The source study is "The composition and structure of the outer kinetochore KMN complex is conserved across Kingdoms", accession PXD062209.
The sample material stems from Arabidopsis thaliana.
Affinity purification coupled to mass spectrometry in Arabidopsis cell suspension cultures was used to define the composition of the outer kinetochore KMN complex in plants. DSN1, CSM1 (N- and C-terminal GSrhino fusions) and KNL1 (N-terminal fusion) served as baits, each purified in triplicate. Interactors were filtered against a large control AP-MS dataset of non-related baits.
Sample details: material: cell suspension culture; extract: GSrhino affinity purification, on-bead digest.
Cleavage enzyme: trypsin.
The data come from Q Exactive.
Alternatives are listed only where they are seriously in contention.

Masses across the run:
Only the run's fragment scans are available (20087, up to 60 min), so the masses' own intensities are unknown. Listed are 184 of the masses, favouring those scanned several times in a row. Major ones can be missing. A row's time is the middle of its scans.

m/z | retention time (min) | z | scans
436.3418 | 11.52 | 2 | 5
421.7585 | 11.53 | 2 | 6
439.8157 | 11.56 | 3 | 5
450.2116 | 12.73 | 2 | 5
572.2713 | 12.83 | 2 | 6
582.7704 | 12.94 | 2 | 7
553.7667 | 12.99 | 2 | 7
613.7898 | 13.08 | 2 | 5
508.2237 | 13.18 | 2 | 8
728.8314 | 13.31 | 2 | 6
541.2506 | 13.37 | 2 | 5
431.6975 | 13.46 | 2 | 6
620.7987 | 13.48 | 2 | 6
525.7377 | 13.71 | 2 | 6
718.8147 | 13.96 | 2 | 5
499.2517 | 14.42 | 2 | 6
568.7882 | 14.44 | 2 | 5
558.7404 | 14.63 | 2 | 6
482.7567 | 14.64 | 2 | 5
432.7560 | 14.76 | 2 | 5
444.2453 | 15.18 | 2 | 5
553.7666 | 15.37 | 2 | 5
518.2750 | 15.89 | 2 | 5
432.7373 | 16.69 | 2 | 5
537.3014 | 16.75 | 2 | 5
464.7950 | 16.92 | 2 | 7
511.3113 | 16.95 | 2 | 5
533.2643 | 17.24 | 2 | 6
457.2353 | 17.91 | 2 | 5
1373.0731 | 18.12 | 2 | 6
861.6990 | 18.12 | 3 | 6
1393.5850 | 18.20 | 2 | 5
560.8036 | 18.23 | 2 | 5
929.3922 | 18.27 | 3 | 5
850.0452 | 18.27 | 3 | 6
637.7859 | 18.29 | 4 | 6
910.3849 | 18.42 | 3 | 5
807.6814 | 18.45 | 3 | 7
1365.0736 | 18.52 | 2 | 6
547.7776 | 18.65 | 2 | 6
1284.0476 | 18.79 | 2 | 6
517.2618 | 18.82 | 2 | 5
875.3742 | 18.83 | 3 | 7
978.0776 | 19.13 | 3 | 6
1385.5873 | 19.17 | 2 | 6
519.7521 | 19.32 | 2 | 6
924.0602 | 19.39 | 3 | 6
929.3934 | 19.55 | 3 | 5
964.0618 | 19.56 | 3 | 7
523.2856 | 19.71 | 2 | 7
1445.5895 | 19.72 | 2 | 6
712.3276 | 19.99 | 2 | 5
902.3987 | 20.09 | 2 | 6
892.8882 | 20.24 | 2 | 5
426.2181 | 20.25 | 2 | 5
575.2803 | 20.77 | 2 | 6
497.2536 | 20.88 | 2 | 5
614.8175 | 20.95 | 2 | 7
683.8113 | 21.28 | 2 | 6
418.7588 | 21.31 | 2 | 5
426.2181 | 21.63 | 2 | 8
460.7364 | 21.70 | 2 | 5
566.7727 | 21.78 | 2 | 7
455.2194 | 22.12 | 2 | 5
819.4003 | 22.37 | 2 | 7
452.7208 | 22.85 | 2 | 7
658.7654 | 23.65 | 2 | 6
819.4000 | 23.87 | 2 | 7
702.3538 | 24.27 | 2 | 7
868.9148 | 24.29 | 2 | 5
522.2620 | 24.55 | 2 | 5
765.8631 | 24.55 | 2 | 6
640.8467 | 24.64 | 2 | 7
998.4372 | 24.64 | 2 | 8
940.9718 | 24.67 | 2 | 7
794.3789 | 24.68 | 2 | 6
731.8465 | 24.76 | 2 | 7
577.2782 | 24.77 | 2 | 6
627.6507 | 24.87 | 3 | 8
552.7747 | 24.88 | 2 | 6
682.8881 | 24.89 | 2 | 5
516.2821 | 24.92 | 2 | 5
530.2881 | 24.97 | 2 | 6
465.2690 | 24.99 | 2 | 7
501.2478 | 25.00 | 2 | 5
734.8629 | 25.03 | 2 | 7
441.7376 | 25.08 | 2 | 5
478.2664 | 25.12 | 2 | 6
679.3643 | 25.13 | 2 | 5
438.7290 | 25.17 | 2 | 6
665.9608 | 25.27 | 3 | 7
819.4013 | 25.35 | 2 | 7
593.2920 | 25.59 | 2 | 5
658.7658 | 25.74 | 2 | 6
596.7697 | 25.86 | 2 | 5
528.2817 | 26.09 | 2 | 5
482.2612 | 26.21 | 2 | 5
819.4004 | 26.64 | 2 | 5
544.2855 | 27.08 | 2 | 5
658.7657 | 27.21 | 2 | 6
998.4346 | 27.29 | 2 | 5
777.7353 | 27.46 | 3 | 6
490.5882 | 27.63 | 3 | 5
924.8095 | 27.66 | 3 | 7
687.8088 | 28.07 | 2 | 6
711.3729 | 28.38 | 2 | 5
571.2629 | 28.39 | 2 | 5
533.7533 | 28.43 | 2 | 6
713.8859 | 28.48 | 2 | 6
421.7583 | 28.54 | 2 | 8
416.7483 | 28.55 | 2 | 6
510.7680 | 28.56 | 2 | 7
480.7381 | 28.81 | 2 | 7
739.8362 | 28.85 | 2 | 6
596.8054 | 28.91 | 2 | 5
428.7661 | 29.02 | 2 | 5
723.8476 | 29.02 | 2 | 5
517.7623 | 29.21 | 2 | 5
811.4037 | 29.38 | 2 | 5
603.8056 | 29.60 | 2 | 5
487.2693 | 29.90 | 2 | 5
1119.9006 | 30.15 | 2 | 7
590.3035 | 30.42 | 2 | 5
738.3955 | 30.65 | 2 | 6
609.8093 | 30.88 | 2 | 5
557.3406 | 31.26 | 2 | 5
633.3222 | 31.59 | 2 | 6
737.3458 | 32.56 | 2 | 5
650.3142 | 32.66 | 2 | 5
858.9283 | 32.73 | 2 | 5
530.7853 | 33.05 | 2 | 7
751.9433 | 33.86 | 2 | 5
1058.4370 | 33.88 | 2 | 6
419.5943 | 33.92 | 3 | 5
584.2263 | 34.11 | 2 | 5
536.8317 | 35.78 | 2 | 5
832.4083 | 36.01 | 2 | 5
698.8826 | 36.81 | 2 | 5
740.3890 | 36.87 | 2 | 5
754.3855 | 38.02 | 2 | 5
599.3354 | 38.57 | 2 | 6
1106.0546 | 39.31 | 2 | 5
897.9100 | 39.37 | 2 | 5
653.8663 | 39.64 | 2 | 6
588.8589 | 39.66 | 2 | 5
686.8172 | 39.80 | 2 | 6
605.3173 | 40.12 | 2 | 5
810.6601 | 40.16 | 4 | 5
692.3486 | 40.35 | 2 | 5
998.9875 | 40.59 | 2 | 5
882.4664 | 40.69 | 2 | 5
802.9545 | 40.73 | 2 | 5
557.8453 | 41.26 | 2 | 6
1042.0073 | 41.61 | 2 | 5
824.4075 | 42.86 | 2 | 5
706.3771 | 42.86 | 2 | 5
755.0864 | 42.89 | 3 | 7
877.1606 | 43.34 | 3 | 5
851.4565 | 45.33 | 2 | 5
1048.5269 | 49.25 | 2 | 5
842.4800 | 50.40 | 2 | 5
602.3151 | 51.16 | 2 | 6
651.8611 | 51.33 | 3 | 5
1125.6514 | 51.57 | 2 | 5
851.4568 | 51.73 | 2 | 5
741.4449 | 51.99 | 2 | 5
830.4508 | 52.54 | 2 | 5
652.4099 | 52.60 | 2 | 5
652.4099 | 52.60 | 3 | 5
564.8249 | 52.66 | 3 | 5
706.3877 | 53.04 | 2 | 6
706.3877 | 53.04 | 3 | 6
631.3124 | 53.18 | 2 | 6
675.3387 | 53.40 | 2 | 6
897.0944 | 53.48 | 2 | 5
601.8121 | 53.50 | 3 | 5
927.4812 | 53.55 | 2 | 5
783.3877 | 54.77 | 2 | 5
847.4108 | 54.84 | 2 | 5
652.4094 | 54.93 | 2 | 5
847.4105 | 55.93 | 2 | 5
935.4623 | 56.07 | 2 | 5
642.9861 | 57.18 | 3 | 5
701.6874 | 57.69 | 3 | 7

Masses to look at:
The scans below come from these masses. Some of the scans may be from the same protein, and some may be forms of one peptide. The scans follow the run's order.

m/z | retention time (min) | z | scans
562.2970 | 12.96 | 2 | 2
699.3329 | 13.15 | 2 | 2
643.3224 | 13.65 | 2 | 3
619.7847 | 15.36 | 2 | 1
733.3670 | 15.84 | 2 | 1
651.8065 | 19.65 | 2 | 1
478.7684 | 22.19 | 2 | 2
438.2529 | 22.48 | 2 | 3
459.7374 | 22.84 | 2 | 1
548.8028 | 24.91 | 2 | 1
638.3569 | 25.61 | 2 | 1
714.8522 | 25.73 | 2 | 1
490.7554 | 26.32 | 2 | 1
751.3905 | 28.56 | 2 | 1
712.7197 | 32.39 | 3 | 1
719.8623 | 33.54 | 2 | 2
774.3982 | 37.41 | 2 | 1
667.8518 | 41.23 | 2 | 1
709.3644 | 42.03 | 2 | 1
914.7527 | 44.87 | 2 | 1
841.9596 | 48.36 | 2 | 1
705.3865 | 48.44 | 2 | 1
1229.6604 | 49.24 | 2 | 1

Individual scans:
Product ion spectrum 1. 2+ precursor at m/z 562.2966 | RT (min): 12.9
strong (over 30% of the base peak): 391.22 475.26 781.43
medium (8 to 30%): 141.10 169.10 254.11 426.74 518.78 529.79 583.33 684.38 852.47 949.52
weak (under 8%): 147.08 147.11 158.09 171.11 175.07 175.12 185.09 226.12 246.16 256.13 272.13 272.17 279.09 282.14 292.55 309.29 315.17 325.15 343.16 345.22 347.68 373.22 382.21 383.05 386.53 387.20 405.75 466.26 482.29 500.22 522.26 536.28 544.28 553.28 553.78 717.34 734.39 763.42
Proposed peptide: SSPAPTTHVAR
Chance of being right: 99%
Competing matches: n/a
Assignments: int(PA-CO) = 141.10, a2 = 147.08, y1-NH3 = 158.09, int(PA) = 169.10, int(VA) = 171.11, b2 = 175.07, y1 = 175.12, int(SP) = 185.09, y2 = 246.16, b3-H2O = 254.11, int(SPA) = 256.13, b3 = 272.13, a4 = 315.17, b4-H2O = 325.15, b4 = 343.16, y3 = 345.22, y7-H2O 2+ = 382.21, y7 2+ = 391.22, y8 2+ = 426.74, y9-H2O 2+ = 466.26, y9 2+ = 475.26, y4 = 482.29, y10 2+ = 518.78, precursor-NH3 2+ = 553.78, y5 = 583.33, y6 = 684.38, y7-H2O = 763.42, y7 = 781.43, y8 = 852.47, y9 = 949.52

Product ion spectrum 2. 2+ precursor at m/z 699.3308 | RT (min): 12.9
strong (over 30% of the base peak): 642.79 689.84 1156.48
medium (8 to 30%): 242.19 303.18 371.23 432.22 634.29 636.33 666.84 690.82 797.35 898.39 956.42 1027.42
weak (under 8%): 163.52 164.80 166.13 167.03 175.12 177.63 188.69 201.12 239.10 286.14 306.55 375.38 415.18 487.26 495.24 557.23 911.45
Proposed peptide: IKEETYSDEQR
Chance of being right: 99%
Competing matches: n/a
Assignments: y1 = 175.12, b2 = 242.19, y2 = 303.18, b3 = 371.23, y3 = 432.22, y5 = 634.29, y10 2+ = 642.79, precursor-NH3 2+ = 690.82, y6 = 797.35, y7 = 898.39, y8 = 1027.42, y9 = 1156.48

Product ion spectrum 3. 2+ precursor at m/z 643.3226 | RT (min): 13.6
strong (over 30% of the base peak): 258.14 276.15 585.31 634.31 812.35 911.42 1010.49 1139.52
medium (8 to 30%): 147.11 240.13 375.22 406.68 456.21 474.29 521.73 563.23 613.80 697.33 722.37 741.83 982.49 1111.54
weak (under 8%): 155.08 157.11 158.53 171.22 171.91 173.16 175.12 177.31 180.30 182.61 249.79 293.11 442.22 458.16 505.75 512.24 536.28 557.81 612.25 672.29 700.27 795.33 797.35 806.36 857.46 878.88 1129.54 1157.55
Proposed peptide: RPEEANDVVEK
Chance of being right: 99%
Competing matches: n/a
Assignments: y1 = 147.11, y2-H2O = 258.14, y2 = 276.15, y3 = 375.22, b7 2+ = 406.68, b8 2+ = 456.21, y4 = 474.29, b9 2+ = 505.75, precursor-H2O 2+ = 634.31, b6 = 697.33, b7-NH3 = 795.33, b7 = 812.35, b8 = 911.42, a9 = 982.49, b9 = 1010.49, y10-H2O = 1111.54, y10 = 1129.54, b10 = 1139.52

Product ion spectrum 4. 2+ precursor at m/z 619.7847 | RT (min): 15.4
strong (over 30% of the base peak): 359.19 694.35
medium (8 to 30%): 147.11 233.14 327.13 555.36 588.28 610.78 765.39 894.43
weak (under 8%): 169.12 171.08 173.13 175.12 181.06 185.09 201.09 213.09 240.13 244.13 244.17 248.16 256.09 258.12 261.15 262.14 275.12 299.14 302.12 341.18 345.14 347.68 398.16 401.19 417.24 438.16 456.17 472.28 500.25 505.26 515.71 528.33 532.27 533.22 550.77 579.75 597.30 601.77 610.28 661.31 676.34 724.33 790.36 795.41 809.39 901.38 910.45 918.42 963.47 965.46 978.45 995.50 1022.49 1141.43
Proposed peptide: ESGAEAPSTYAR
Chance of being right: 99%
Competing matches: n/a
Assignments: y1 = 175.12, b3-H2O = 256.09, b4-H2O = 327.13, b4 = 345.14, y6 2+ = 347.68, b5-H2O = 456.17, y5 = 597.30, precursor-H2O 2+ = 610.78, y6-H2O = 676.34, y6 = 694.35, y7 = 765.39, y8 = 894.43, y9 = 965.46, y10 = 1022.49

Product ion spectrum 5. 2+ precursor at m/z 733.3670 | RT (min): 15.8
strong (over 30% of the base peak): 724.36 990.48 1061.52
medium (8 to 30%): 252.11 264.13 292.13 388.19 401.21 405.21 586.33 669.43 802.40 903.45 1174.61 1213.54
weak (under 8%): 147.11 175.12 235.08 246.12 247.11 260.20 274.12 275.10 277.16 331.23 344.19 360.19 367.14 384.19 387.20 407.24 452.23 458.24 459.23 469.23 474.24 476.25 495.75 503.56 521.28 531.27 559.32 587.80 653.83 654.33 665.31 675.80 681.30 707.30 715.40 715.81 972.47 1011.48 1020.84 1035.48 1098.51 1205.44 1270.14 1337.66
Proposed peptide: QYLASTSEGKPER
Chance of being right: 99%
Competing matches: n/a
Assignments: y1 = 175.12, a2 = 264.13, b2-H2O = 274.12, b2-NH3 = 275.10, int(YL) = 277.16, b2 = 292.13, y3-NH3 = 384.19, b3-H2O = 387.20, b3-NH3 = 388.19, y3 = 401.21, b3 = 405.21, y8 2+ = 452.23, b4-H2O = 458.24, b4-NH3 = 459.23, b4 = 476.25, y9 2+ = 495.75, y10 2+ = 531.27, y5 = 586.33, y11 2+ = 587.80, precursor-H2O 2+ = 724.36, y7 = 802.40, y8 = 903.45, y9-H2O = 972.47, y9 = 990.48, y10 = 1061.52, y11 = 1174.61, y12 = 1337.66

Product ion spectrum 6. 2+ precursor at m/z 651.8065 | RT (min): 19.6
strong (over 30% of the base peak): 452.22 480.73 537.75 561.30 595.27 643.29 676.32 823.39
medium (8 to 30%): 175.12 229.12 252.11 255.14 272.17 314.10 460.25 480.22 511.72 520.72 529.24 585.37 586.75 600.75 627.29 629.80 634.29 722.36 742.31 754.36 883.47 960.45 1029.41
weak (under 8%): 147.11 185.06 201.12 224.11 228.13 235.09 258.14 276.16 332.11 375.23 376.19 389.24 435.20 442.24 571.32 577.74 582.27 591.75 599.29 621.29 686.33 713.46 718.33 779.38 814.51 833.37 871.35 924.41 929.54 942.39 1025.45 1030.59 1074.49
Proposed peptide: LDNHFDTSTPR
Chance of being right: 99%
Competing matches: n/a
Assignments: y1 = 175.12, a2 = 201.12, int(NH-CO) = 224.11, b2 = 229.12, int(NH) = 252.11, y2-NH3 = 255.14, y2 = 272.17, y4-H2O = 442.24, a4 = 452.22, y4 = 460.25, b4 = 480.22, y8 2+ = 480.73, y9-NH3 2+ = 529.24, y9 2+ = 537.75, y5 = 561.30, y10-NH3 2+ = 586.75, y10 2+ = 595.27, a5 = 599.29, b5 = 627.29, precursor-NH3 2+ = 643.29, y6 = 676.32, b6 = 742.31, y7 = 823.39, y8 = 960.45, y9 = 1074.49

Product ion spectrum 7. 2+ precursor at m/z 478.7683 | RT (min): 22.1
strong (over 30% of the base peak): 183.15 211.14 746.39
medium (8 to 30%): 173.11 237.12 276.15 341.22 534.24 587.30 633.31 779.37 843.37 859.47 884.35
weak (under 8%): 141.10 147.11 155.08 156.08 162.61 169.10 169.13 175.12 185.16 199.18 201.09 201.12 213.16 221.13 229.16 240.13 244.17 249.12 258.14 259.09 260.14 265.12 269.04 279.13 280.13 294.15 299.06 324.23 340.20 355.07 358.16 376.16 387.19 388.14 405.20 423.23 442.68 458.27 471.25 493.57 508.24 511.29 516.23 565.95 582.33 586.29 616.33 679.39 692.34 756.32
Proposed peptide: PIIVEEEK
Chance of being right: 99%
Competing matches: n/a
Assignments: y1 = 147.11, a2 = 183.15, int(IV-CO) = 185.16, b2 = 211.14, int(IV) = 213.16, y2-H2O = 258.14, int(EE) = 259.09, y2 = 276.15, b3 = 324.23, int(VEE) = 358.16, y3-H2O = 387.19, int(EEE) = 388.14, y3 = 405.20, int(IVEE) = 471.25, y4-H2O = 516.23, y4 = 534.24, y5 = 633.31, y6 = 746.39, y7 = 859.47

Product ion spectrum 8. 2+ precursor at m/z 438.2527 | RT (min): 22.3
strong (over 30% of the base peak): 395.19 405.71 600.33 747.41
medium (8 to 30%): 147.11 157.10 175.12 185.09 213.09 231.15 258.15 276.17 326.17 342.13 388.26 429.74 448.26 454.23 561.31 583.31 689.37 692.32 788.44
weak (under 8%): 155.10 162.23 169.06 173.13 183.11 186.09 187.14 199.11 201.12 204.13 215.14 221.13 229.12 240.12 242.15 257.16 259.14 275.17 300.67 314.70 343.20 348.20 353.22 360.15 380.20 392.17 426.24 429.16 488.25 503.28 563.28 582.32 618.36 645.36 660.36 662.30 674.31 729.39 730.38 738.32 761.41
Proposed peptide: KFPDLQK
Chance of being right: 99%
Competing matches: n/a
Assignments: y1 = 147.11, y2-H2O = 257.16, b2-NH3 = 259.14, y2 = 275.17, b2 = 276.17, y5 2+ = 300.67, int(PDL) = 326.17, int(FPD) = 360.15, y3 = 388.26, precursor-NH3 2+ = 429.74, int(PDLQ) = 454.23, b4 = 488.25, y4 = 503.28, y5-H2O = 582.32, y5-NH3 = 583.31, y5 = 600.33, b6 = 729.39, y6-NH3 = 730.38, y6 = 747.41

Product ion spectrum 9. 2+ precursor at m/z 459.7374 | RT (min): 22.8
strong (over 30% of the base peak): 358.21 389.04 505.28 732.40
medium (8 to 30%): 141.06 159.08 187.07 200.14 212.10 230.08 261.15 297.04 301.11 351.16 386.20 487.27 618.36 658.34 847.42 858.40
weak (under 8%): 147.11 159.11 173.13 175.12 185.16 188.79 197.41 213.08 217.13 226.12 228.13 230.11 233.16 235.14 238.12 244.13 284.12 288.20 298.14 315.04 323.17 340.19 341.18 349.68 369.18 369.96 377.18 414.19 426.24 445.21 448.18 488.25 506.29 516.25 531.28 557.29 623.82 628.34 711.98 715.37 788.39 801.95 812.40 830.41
Proposed peptide: ADNIFPNK
Chance of being right: 99%
Competing matches: n/a
Assignments: y1 = 147.11, a2 = 159.08, b2 = 187.07, int(NI-CO) = 200.14, int(PN) = 212.10, int(NI) = 228.13, int(DN) = 230.08, y2-NH3 = 244.13, y2 = 261.15, b3 = 301.11, y3-H2O = 340.19, y3-NH3 = 341.18, y3 = 358.21, a4 = 386.20, b4 = 414.19, y4-H2O = 487.27, y4-NH3 = 488.25, y4 = 505.28, y5 = 618.36, y6-NH3 = 715.37, y6 = 732.40, y7-NH3 = 830.41, y7 = 847.42

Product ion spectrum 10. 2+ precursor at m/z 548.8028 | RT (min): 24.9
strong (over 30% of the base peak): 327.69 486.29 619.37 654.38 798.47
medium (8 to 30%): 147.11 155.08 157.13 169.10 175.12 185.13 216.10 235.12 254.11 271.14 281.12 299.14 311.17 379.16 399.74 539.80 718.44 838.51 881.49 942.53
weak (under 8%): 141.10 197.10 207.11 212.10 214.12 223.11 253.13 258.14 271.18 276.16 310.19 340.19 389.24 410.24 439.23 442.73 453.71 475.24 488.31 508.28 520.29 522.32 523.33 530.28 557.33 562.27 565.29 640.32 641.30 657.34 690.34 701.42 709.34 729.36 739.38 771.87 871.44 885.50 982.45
Proposed peptide: GPGSPGGVVLEK
Chance of being right: 99%
Competing matches: n/a
Assignments: y1 = 147.11, b2 = 155.08, b3 = 212.10, int(GGV) = 214.12, y2-H2O = 258.14, a4 = 271.14, y2 = 276.16, b4-H2O = 281.12, b4 = 299.14, int(PGGV) = 311.17, y3 = 389.24, y8 2+ = 399.74, int(PGGVV) = 410.24, y4 = 488.31, y11 2+ = 520.29, int(PGGVVL) = 523.33, precursor-H2O 2+ = 539.80, y7 = 701.42, y8 = 798.47, y9 = 885.50, y10 = 942.53

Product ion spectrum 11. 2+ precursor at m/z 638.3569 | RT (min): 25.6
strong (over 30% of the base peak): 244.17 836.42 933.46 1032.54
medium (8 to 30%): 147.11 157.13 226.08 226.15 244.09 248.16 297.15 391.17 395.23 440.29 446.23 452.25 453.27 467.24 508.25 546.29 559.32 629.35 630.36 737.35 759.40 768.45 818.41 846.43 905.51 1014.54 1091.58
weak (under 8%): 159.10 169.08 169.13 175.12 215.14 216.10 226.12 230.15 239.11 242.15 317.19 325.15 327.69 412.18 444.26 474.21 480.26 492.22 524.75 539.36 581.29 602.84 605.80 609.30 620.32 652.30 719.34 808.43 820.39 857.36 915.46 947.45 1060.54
Proposed peptide: ALGEHTQVPVPK
Chance of being right: 99%
Competing matches: n/a
Assignments: y1 = 147.11, a2 = 157.13, y2-H2O = 226.15, int(HT) = 239.11, b3 = 242.15, y2 = 244.17, y4 = 440.29, y8-H2O 2+ = 444.26, y8 2+ = 453.27, b9 2+ = 467.24, a5 = 480.26, b5 = 508.25, y5 = 539.36, y10 2+ = 546.29, y11 2+ = 602.84, b6 = 609.30, precursor-H2O 2+ = 629.35, b7-H2O = 719.34, b7 = 737.35, y7 = 768.45, a8 = 808.43, b8-H2O = 818.41, b8 = 836.42, y8 = 905.51, b9-H2O = 915.46, b10-H2O = 1014.54, b10 = 1032.54, y10 = 1091.58
Likely also present: ENVSSEALEAAR (2+), giving y1 = 175.12, y3 = 317.19, y4 = 446.23, y5 = 559.32, y6 = 630.36, y7 = 759.40, y8 = 846.43, y9 = 933.46

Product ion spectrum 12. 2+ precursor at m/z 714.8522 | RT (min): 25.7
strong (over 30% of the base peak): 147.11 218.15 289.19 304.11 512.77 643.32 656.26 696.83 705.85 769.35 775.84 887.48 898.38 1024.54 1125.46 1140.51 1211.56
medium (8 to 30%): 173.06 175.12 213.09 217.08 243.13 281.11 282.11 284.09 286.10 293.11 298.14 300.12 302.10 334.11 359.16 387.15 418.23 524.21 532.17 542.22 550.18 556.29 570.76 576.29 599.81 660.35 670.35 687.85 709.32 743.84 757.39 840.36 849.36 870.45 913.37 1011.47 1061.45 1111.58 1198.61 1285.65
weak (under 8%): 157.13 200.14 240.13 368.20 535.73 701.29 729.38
Proposed peptide: [Acetyl]-TSSSHNIELEAAK
Chance of being right: 99%
Competing matches: n/a
Assignments: y1 = 147.11, y2-H2O = 200.14, b2-H2O = 213.09, y2 = 218.15, int(IE) = 243.13, y3 = 289.19, b3-H2O = 300.12, b4-H2O = 387.15, y4 = 418.23, y9 2+ = 512.77, b5-H2O = 524.21, b5 = 542.22, y10 2+ = 556.29, b10 2+ = 570.76, y11 2+ = 599.81, y12 2+ = 643.32, b6 = 656.26, y6 = 660.35, precursor-H2O 2+ = 705.85, b7 = 769.35, y8-NH3 = 870.45, y8 = 887.48, b8 = 898.38, b9 = 1011.47, y9 = 1024.54, y10 = 1111.58, b10 = 1140.51, y11 = 1198.61, b11 = 1211.56, y12 = 1285.65

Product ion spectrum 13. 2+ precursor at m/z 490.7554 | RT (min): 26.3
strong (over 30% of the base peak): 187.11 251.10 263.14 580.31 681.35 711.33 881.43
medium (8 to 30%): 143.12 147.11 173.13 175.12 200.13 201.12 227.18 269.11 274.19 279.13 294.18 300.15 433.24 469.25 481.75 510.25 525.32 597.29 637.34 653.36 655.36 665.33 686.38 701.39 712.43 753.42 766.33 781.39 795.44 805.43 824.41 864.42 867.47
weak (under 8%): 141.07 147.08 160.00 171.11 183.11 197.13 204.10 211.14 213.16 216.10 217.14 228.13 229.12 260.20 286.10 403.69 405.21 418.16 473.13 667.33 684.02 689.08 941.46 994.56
Proposed peptide: VGINSSEFK
Chance of being right: 99%
Competing matches: n/a
Assignments: y1 = 147.11, y2 = 294.18, y3-H2O = 405.21, precursor-H2O 2+ = 481.75, y4 = 510.25, y5 = 597.29, y6 = 711.33, y7 = 824.41, y8 = 881.43

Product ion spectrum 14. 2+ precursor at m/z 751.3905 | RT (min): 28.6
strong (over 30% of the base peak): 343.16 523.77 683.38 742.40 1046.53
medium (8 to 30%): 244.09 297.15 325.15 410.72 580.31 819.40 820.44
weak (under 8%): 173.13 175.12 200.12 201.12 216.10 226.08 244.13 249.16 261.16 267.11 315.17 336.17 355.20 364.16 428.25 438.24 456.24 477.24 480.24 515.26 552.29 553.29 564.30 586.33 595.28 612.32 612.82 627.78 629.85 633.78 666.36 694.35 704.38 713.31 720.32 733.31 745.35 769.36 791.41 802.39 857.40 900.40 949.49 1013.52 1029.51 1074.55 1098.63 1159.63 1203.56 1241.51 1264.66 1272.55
Proposed peptide: ENVLPEHPPSVQR
Chance of being right: 99%
Competing matches: n/a
Assignments: y1 = 175.12, a2 = 216.10, b2-H2O = 226.08, b2 = 244.09, int(EH) = 267.11, a3 = 315.17, b3-H2O = 325.15, b3 = 343.16, int(PEH) = 364.16, y7 2+ = 410.72, a4 = 428.25, b4-H2O = 438.24, b4 = 456.24, int(LPEH) = 477.24, y9-NH3 2+ = 515.26, y9 2+ = 523.77, b5 = 553.29, y10 2+ = 580.31, y5 = 586.33, y11 2+ = 629.85, y6-NH3 = 666.36, y6 = 683.38, a7 = 791.41, b7 = 819.40, y7 = 820.44, y8 = 949.49, y9-NH3 = 1029.51, y9 = 1046.53, y10 = 1159.63

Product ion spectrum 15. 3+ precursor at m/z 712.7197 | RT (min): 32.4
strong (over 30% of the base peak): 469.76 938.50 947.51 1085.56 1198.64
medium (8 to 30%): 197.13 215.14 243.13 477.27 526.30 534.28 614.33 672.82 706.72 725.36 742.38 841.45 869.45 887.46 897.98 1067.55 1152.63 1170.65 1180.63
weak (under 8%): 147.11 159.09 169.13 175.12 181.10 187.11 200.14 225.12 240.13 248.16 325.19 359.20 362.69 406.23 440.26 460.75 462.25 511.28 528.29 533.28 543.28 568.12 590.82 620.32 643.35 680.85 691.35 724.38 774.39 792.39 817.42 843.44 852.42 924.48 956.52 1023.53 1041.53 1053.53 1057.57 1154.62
Proposed peptide: EIVYRPEPTLPVQHASATK
Chance of being right: 99%
Competing matches: n/a
Assignments: y1 = 147.11, int(PV-CO) = 169.13, int(PV) = 197.13, a2 = 215.14, b2-H2O = 225.12, b2 = 243.13, y2 = 248.16, int(PVQ) = 325.19, y7-H2O 2+ = 362.69, y4 = 406.23, y9-H2O 2+ = 460.75, int(PVQH) = 462.25, y9 2+ = 469.76, y5 = 477.27, y10 2+ = 526.30, int(PVQHA) = 533.28, b9-H2O 2+ = 534.28, b9 2+ = 543.28, b10-H2O 2+ = 590.82, y6 = 614.33, b5-H2O = 643.35, precursor-H2O 3+ = 706.72, y7-H2O = 724.38, y7-NH3 = 725.36, y7 = 742.38, y8 = 841.45, b7-H2O = 869.45, b7 = 887.46, y16 2+ = 897.98, y9 = 938.50, y17 2+ = 947.51, a9 = 1057.57, b9-H2O = 1067.55, b9 = 1085.56, y11 = 1152.63, a10 = 1170.65, b10-H2O = 1180.63, b10 = 1198.64

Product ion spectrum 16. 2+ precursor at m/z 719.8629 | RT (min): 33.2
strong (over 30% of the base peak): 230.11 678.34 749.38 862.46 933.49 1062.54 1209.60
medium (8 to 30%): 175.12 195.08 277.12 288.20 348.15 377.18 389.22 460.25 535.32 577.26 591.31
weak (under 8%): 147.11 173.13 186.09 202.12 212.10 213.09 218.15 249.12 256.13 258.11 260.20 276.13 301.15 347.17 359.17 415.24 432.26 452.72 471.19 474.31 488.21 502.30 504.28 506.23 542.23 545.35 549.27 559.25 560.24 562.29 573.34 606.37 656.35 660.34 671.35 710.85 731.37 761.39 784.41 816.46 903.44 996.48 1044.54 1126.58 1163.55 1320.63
Proposed peptide: TQFEAIASSSEIR
Chance of being right: 99%
Competing matches: n/a
Assignments: y1 = 175.12, a2 = 202.12, b2-H2O = 212.10, b2-NH3 = 213.09, b2 = 230.11, int(FE-CO) = 249.12, int(QF) = 276.13, int(FE) = 277.12, y2 = 288.20, int(FEA) = 348.15, b3-H2O = 359.17, b3 = 377.18, b4-H2O = 488.21, y4 = 504.28, b4 = 506.23, b5-H2O = 559.25, b5-NH3 = 560.24, b5 = 577.26, y5 = 591.31, y6 = 678.34, precursor-H2O 2+ = 710.85, y7-H2O = 731.37, y7 = 749.38, y8 = 862.46, y9 = 933.49, y10 = 1062.54, y11 = 1209.60, y12-NH3 = 1320.63

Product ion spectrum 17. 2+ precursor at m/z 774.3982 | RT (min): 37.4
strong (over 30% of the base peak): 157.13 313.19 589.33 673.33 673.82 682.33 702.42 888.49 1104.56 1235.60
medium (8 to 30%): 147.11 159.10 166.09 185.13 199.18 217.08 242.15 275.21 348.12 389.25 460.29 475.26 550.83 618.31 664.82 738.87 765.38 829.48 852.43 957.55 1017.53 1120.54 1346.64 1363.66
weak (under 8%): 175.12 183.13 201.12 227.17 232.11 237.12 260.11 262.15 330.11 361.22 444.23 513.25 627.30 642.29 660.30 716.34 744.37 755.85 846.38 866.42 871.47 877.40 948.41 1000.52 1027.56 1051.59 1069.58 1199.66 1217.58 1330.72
Proposed peptide: ALQMSEWLEANKK
Chance of being right: 99%
Competing matches: n/a
Assignments: y1 = 147.11, a2 = 157.13, b2 = 185.13, int(SE) = 217.08, int(QM-CO) = 232.11, int(LQ) = 242.15, int(QM) = 260.11, y2 = 275.21, b3 = 313.19, int(MSE-H2O) = 330.11, int(MSE) = 348.12, y3 = 389.25, b4 = 444.23, y4 = 460.29, b5-H2O = 513.25, y5 = 589.33, y10 2+ = 618.31, b6-H2O = 642.29, b6 = 660.30, y11-H2O 2+ = 673.33, y11-NH3 2+ = 673.82, y11 2+ = 682.33, y6 = 702.42, y12 2+ = 738.87, precursor-H2O 2+ = 765.38, b7 = 846.38, y7-NH3 = 871.47, y7 = 888.49, y8-NH3 = 1000.52, y8 = 1017.53, y9 = 1104.56, y10-H2O = 1217.58, y10 = 1235.60, y11-NH3 = 1346.64, y11 = 1363.66

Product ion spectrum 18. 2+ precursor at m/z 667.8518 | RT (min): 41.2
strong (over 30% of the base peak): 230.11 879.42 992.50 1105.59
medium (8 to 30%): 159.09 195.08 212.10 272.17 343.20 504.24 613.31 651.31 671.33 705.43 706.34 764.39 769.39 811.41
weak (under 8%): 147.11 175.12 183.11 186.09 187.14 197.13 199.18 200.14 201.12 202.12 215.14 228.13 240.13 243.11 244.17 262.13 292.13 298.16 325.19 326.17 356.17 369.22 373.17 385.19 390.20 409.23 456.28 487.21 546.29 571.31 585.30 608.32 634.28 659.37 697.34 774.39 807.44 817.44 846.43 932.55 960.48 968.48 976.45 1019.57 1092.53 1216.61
Proposed peptide: TQIIDLFNQDK
Chance of being right: 99%
Competing matches: n/a
Assignments: y1 = 147.11, a2 = 202.12, b2-H2O = 212.10, b2 = 230.11, int(NQ) = 243.11, b3-H2O = 325.19, b3-NH3 = 326.17, b3 = 343.20, y3-NH3 = 373.17, y3 = 390.20, b4 = 456.28, y4-NH3 = 487.21, y4 = 504.24, b5 = 571.31, y10-H2O 2+ = 608.32, y5-NH3 = 634.28, y5 = 651.31, y6 = 764.39, y7 = 879.42, y8 = 992.50, y9 = 1105.59, y10-NH3 = 1216.61

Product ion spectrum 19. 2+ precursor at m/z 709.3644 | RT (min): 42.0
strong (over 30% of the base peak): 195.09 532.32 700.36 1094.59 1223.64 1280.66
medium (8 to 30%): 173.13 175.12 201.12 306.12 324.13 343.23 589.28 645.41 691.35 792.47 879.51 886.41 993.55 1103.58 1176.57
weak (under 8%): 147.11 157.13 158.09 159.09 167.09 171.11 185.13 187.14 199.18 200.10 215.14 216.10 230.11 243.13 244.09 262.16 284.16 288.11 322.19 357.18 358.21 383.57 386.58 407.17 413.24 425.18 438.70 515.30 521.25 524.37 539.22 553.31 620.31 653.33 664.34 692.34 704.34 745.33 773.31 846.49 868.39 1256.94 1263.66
Proposed peptide: HGETNSFLPIFR
Chance of being right: 99%
Competing matches: n/a
Assignments: y1-NH3 = 158.09, a2 = 167.09, y1 = 175.12, b2 = 195.09, int(TN) = 216.10, b3-H2O = 306.12, y2 = 322.19, b3 = 324.13, int(FLP) = 358.21, b4-H2O = 407.17, b4 = 425.18, y4-NH3 = 515.30, y4 = 532.32, b5 = 539.22, y5 = 645.41, precursor-H2O 2+ = 700.36, a7 = 745.33, b7 = 773.31, y6 = 792.47, b8-H2O = 868.39, y7 = 879.51, b8 = 886.41, y8 = 993.55, y9 = 1094.59, y10 = 1223.64, y11 = 1280.66

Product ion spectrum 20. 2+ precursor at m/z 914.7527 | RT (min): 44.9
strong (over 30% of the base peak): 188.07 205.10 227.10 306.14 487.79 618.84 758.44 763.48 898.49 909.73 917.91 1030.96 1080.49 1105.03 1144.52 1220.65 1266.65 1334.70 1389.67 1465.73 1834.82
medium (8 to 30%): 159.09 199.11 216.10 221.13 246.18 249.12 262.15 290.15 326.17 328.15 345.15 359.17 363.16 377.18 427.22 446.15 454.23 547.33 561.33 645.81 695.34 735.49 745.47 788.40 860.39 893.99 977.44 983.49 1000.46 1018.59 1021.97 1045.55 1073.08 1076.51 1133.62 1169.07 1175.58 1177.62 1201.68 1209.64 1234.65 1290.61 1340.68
Proposed peptide: unknown

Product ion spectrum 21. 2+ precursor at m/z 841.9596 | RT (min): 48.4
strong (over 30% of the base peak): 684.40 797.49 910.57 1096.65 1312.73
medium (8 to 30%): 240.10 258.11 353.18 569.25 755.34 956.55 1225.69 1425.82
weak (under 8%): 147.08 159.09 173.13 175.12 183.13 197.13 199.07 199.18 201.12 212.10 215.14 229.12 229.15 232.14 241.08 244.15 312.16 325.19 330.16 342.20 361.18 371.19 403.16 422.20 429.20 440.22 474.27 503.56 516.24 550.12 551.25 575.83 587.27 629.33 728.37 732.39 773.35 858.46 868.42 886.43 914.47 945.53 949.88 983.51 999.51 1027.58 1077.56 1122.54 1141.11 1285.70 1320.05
Proposed peptide: EQISEWLIPLLEGR
Chance of being right: 99%
Competing matches: n/a
Assignments: W immonium = 159.09, int(IS-CO) = 173.13, y1 = 175.12, int(IS) = 201.12, y2 = 232.14, b2-H2O = 240.10, b2-NH3 = 241.08, b2 = 258.11, int(ISE-H2O) = 312.16, int(ISE) = 330.16, b3-H2O = 353.18, y3 = 361.18, b3 = 371.19, int(SEW) = 403.16, b4-H2O = 440.22, y4 = 474.27, int(ISEW) = 516.24, b5-H2O = 569.25, b5 = 587.27, y6 = 684.40, b6-H2O = 755.34, b6 = 773.35, y7 = 797.49, b7-H2O = 868.42, b7 = 886.43, y8 = 910.57, b8 = 999.51, y9 = 1096.65, y10 = 1225.69, y11 = 1312.73, y12 = 1425.82

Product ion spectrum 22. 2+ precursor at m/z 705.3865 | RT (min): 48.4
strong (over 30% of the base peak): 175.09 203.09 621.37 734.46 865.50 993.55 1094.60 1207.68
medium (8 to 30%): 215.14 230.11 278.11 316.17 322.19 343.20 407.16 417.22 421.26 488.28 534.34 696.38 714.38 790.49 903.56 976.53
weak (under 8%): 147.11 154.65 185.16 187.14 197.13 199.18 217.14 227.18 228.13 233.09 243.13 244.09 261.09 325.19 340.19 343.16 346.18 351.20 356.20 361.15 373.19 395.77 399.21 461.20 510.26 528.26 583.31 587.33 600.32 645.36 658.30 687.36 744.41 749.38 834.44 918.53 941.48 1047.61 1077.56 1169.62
Proposed peptide: AMLTQMISIVFR
Chance of being right: 99%
Competing matches: n/a
Assignments: int(LT-CO) = 187.14, int(LT-H2O) = 197.13, b2 = 203.09, int(LT) = 215.14, int(TQ) = 230.11, b3 = 316.17, y2 = 322.19, int(LTQ-H2O) = 325.19, int(LTQ) = 343.20, int(MLT) = 346.18, int(TQM) = 361.15, int(QMI) = 373.19, b4-H2O = 399.21, b4 = 417.22, y3 = 421.26, y8-H2O 2+ = 488.28, y4 = 534.34, y5 = 621.37, b6-H2O = 658.30, precursor-H2O 2+ = 696.38, y6 = 734.46, y7 = 865.50, y8-NH3 = 976.53, y8 = 993.55, y9 = 1094.60, y10 = 1207.68
Likely also present: YNEVLAAILAFGK (2+), giving y1 = 147.11, b2 = 278.11, y3 = 351.20, b3 = 407.16, y8 = 790.49, y9 = 903.56

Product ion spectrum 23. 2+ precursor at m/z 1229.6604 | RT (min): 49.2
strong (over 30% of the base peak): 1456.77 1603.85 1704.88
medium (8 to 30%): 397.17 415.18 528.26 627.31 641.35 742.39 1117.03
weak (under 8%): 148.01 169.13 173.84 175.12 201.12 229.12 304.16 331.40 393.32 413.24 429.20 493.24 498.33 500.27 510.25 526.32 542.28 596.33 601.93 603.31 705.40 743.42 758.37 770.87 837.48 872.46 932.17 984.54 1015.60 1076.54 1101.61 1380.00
Proposed peptide: EVADLILTFPEESPVIVLSAMGK
Chance of being right: 90%
Competing matches: n/a
Assignments: a2 = 201.12, b2 = 229.12, b4-H2O = 397.17, int(ADLI) = 413.24, b4 = 415.18, y5 = 493.24, a5 = 500.27, b5-H2O = 510.25, b5 = 528.26, b6 = 641.35, y7 = 705.40, b8-H2O = 837.48, b9-H2O = 984.54, y11 = 1101.61, y14 = 1456.77, y15 = 1603.85, y16 = 1704.88

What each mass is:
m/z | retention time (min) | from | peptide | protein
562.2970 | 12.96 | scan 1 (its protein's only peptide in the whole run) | SSPAPTTHVAR | NTF2 (rests on one peptide)
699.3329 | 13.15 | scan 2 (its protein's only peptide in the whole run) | IKEETYSDEQR | RPA1C (rests on one peptide)
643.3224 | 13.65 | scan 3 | RPEEANDVVEK | HIT-type Zinc finger family protein (A0A1P8B7B4)
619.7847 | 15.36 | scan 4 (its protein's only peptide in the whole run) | ESGAEAPSTYAR | At3g27400 (rests on one peptide)
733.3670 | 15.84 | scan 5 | QYLASTSEGKPER | IBR3
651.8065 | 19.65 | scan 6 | LDNHFDTSTPR | IQD14
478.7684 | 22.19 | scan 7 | PIIVEEEK | HIT-type Zinc finger family protein (A0A1P8B7B4)
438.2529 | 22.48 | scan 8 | KFPDLQK | BIG5
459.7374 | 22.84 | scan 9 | ADNIFPNK | At1g80270 (or a close relative)
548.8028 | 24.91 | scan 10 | GPGSPGGVVLEK | IQD14
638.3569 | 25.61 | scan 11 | ALGEHTQVPVPK | IBR3
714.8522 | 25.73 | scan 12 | [Acetyl]-TSSSHNIELEAAK | SYD
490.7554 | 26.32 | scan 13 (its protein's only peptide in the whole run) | VGINSSEFK | SWI3B (rests on one peptide)
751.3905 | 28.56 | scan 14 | ENVLPEHPPSVQR | IBR3
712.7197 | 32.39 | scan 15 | EIVYRPEPTLPVQHASATK | IQD14
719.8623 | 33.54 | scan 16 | TQFEAIASSSEIR | HIT-type Zinc finger family protein (A0A1P8B7B4)
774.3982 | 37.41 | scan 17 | ALQMSEWLEANKK | At1g80270
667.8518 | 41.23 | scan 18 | TQIIDLFNQDK | TIF3E1
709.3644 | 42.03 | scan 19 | HGETNSFLPIFR | IQD14
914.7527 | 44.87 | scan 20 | not assigned | -
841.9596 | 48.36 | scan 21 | EQISEWLIPLLEGR | IBR3
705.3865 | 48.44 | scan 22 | AMLTQMISIVFR | BIG5
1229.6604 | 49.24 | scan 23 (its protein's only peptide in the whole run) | EVADLILTFPEESPVIVLSAMGK | AK1 (rests on one peptide)

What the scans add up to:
- Scans 3, 7 and 16: 3 peptides of HIT-type Zinc finger family protein (At4g28820, A0A1P8B7B4). These scans cover residues 67-77, 96-103 and 109-121 of its 181 residues.
- Scans 5, 11, 14 and 21: 4 peptides of Probable acyl-CoA dehydrogenase IBR3 (IBR3, Q8RWZ3). These scans cover residues 94-105, 188-200, 372-384 and 537-550 of its 824 residues.
- Scans 6, 10, 15 and 19: 4 peptides of Protein IQ-DOMAIN 14 (IQD14, Q8LPG9). These scans cover residues 45-56, 309-327, 511-521 and 626-637 of its 668 residues.
- Scans 8 and 22: 2 peptides of Brefeldin A-inhibited guanine nucleotide-exchange protein 5 (BIG5, F4IXW2). These scans cover residues 22-28 and 222-233 of its 1739 residues.
- Scans 9 and 17: 2 peptides of Pentatricopeptide repeat-containing protein At1g80270, mitochondrial (At1g80270, Q9C977). These scans cover residues 179-191 and 567-574 of its 596 residues. 1 of the peptides could also come from a close relative.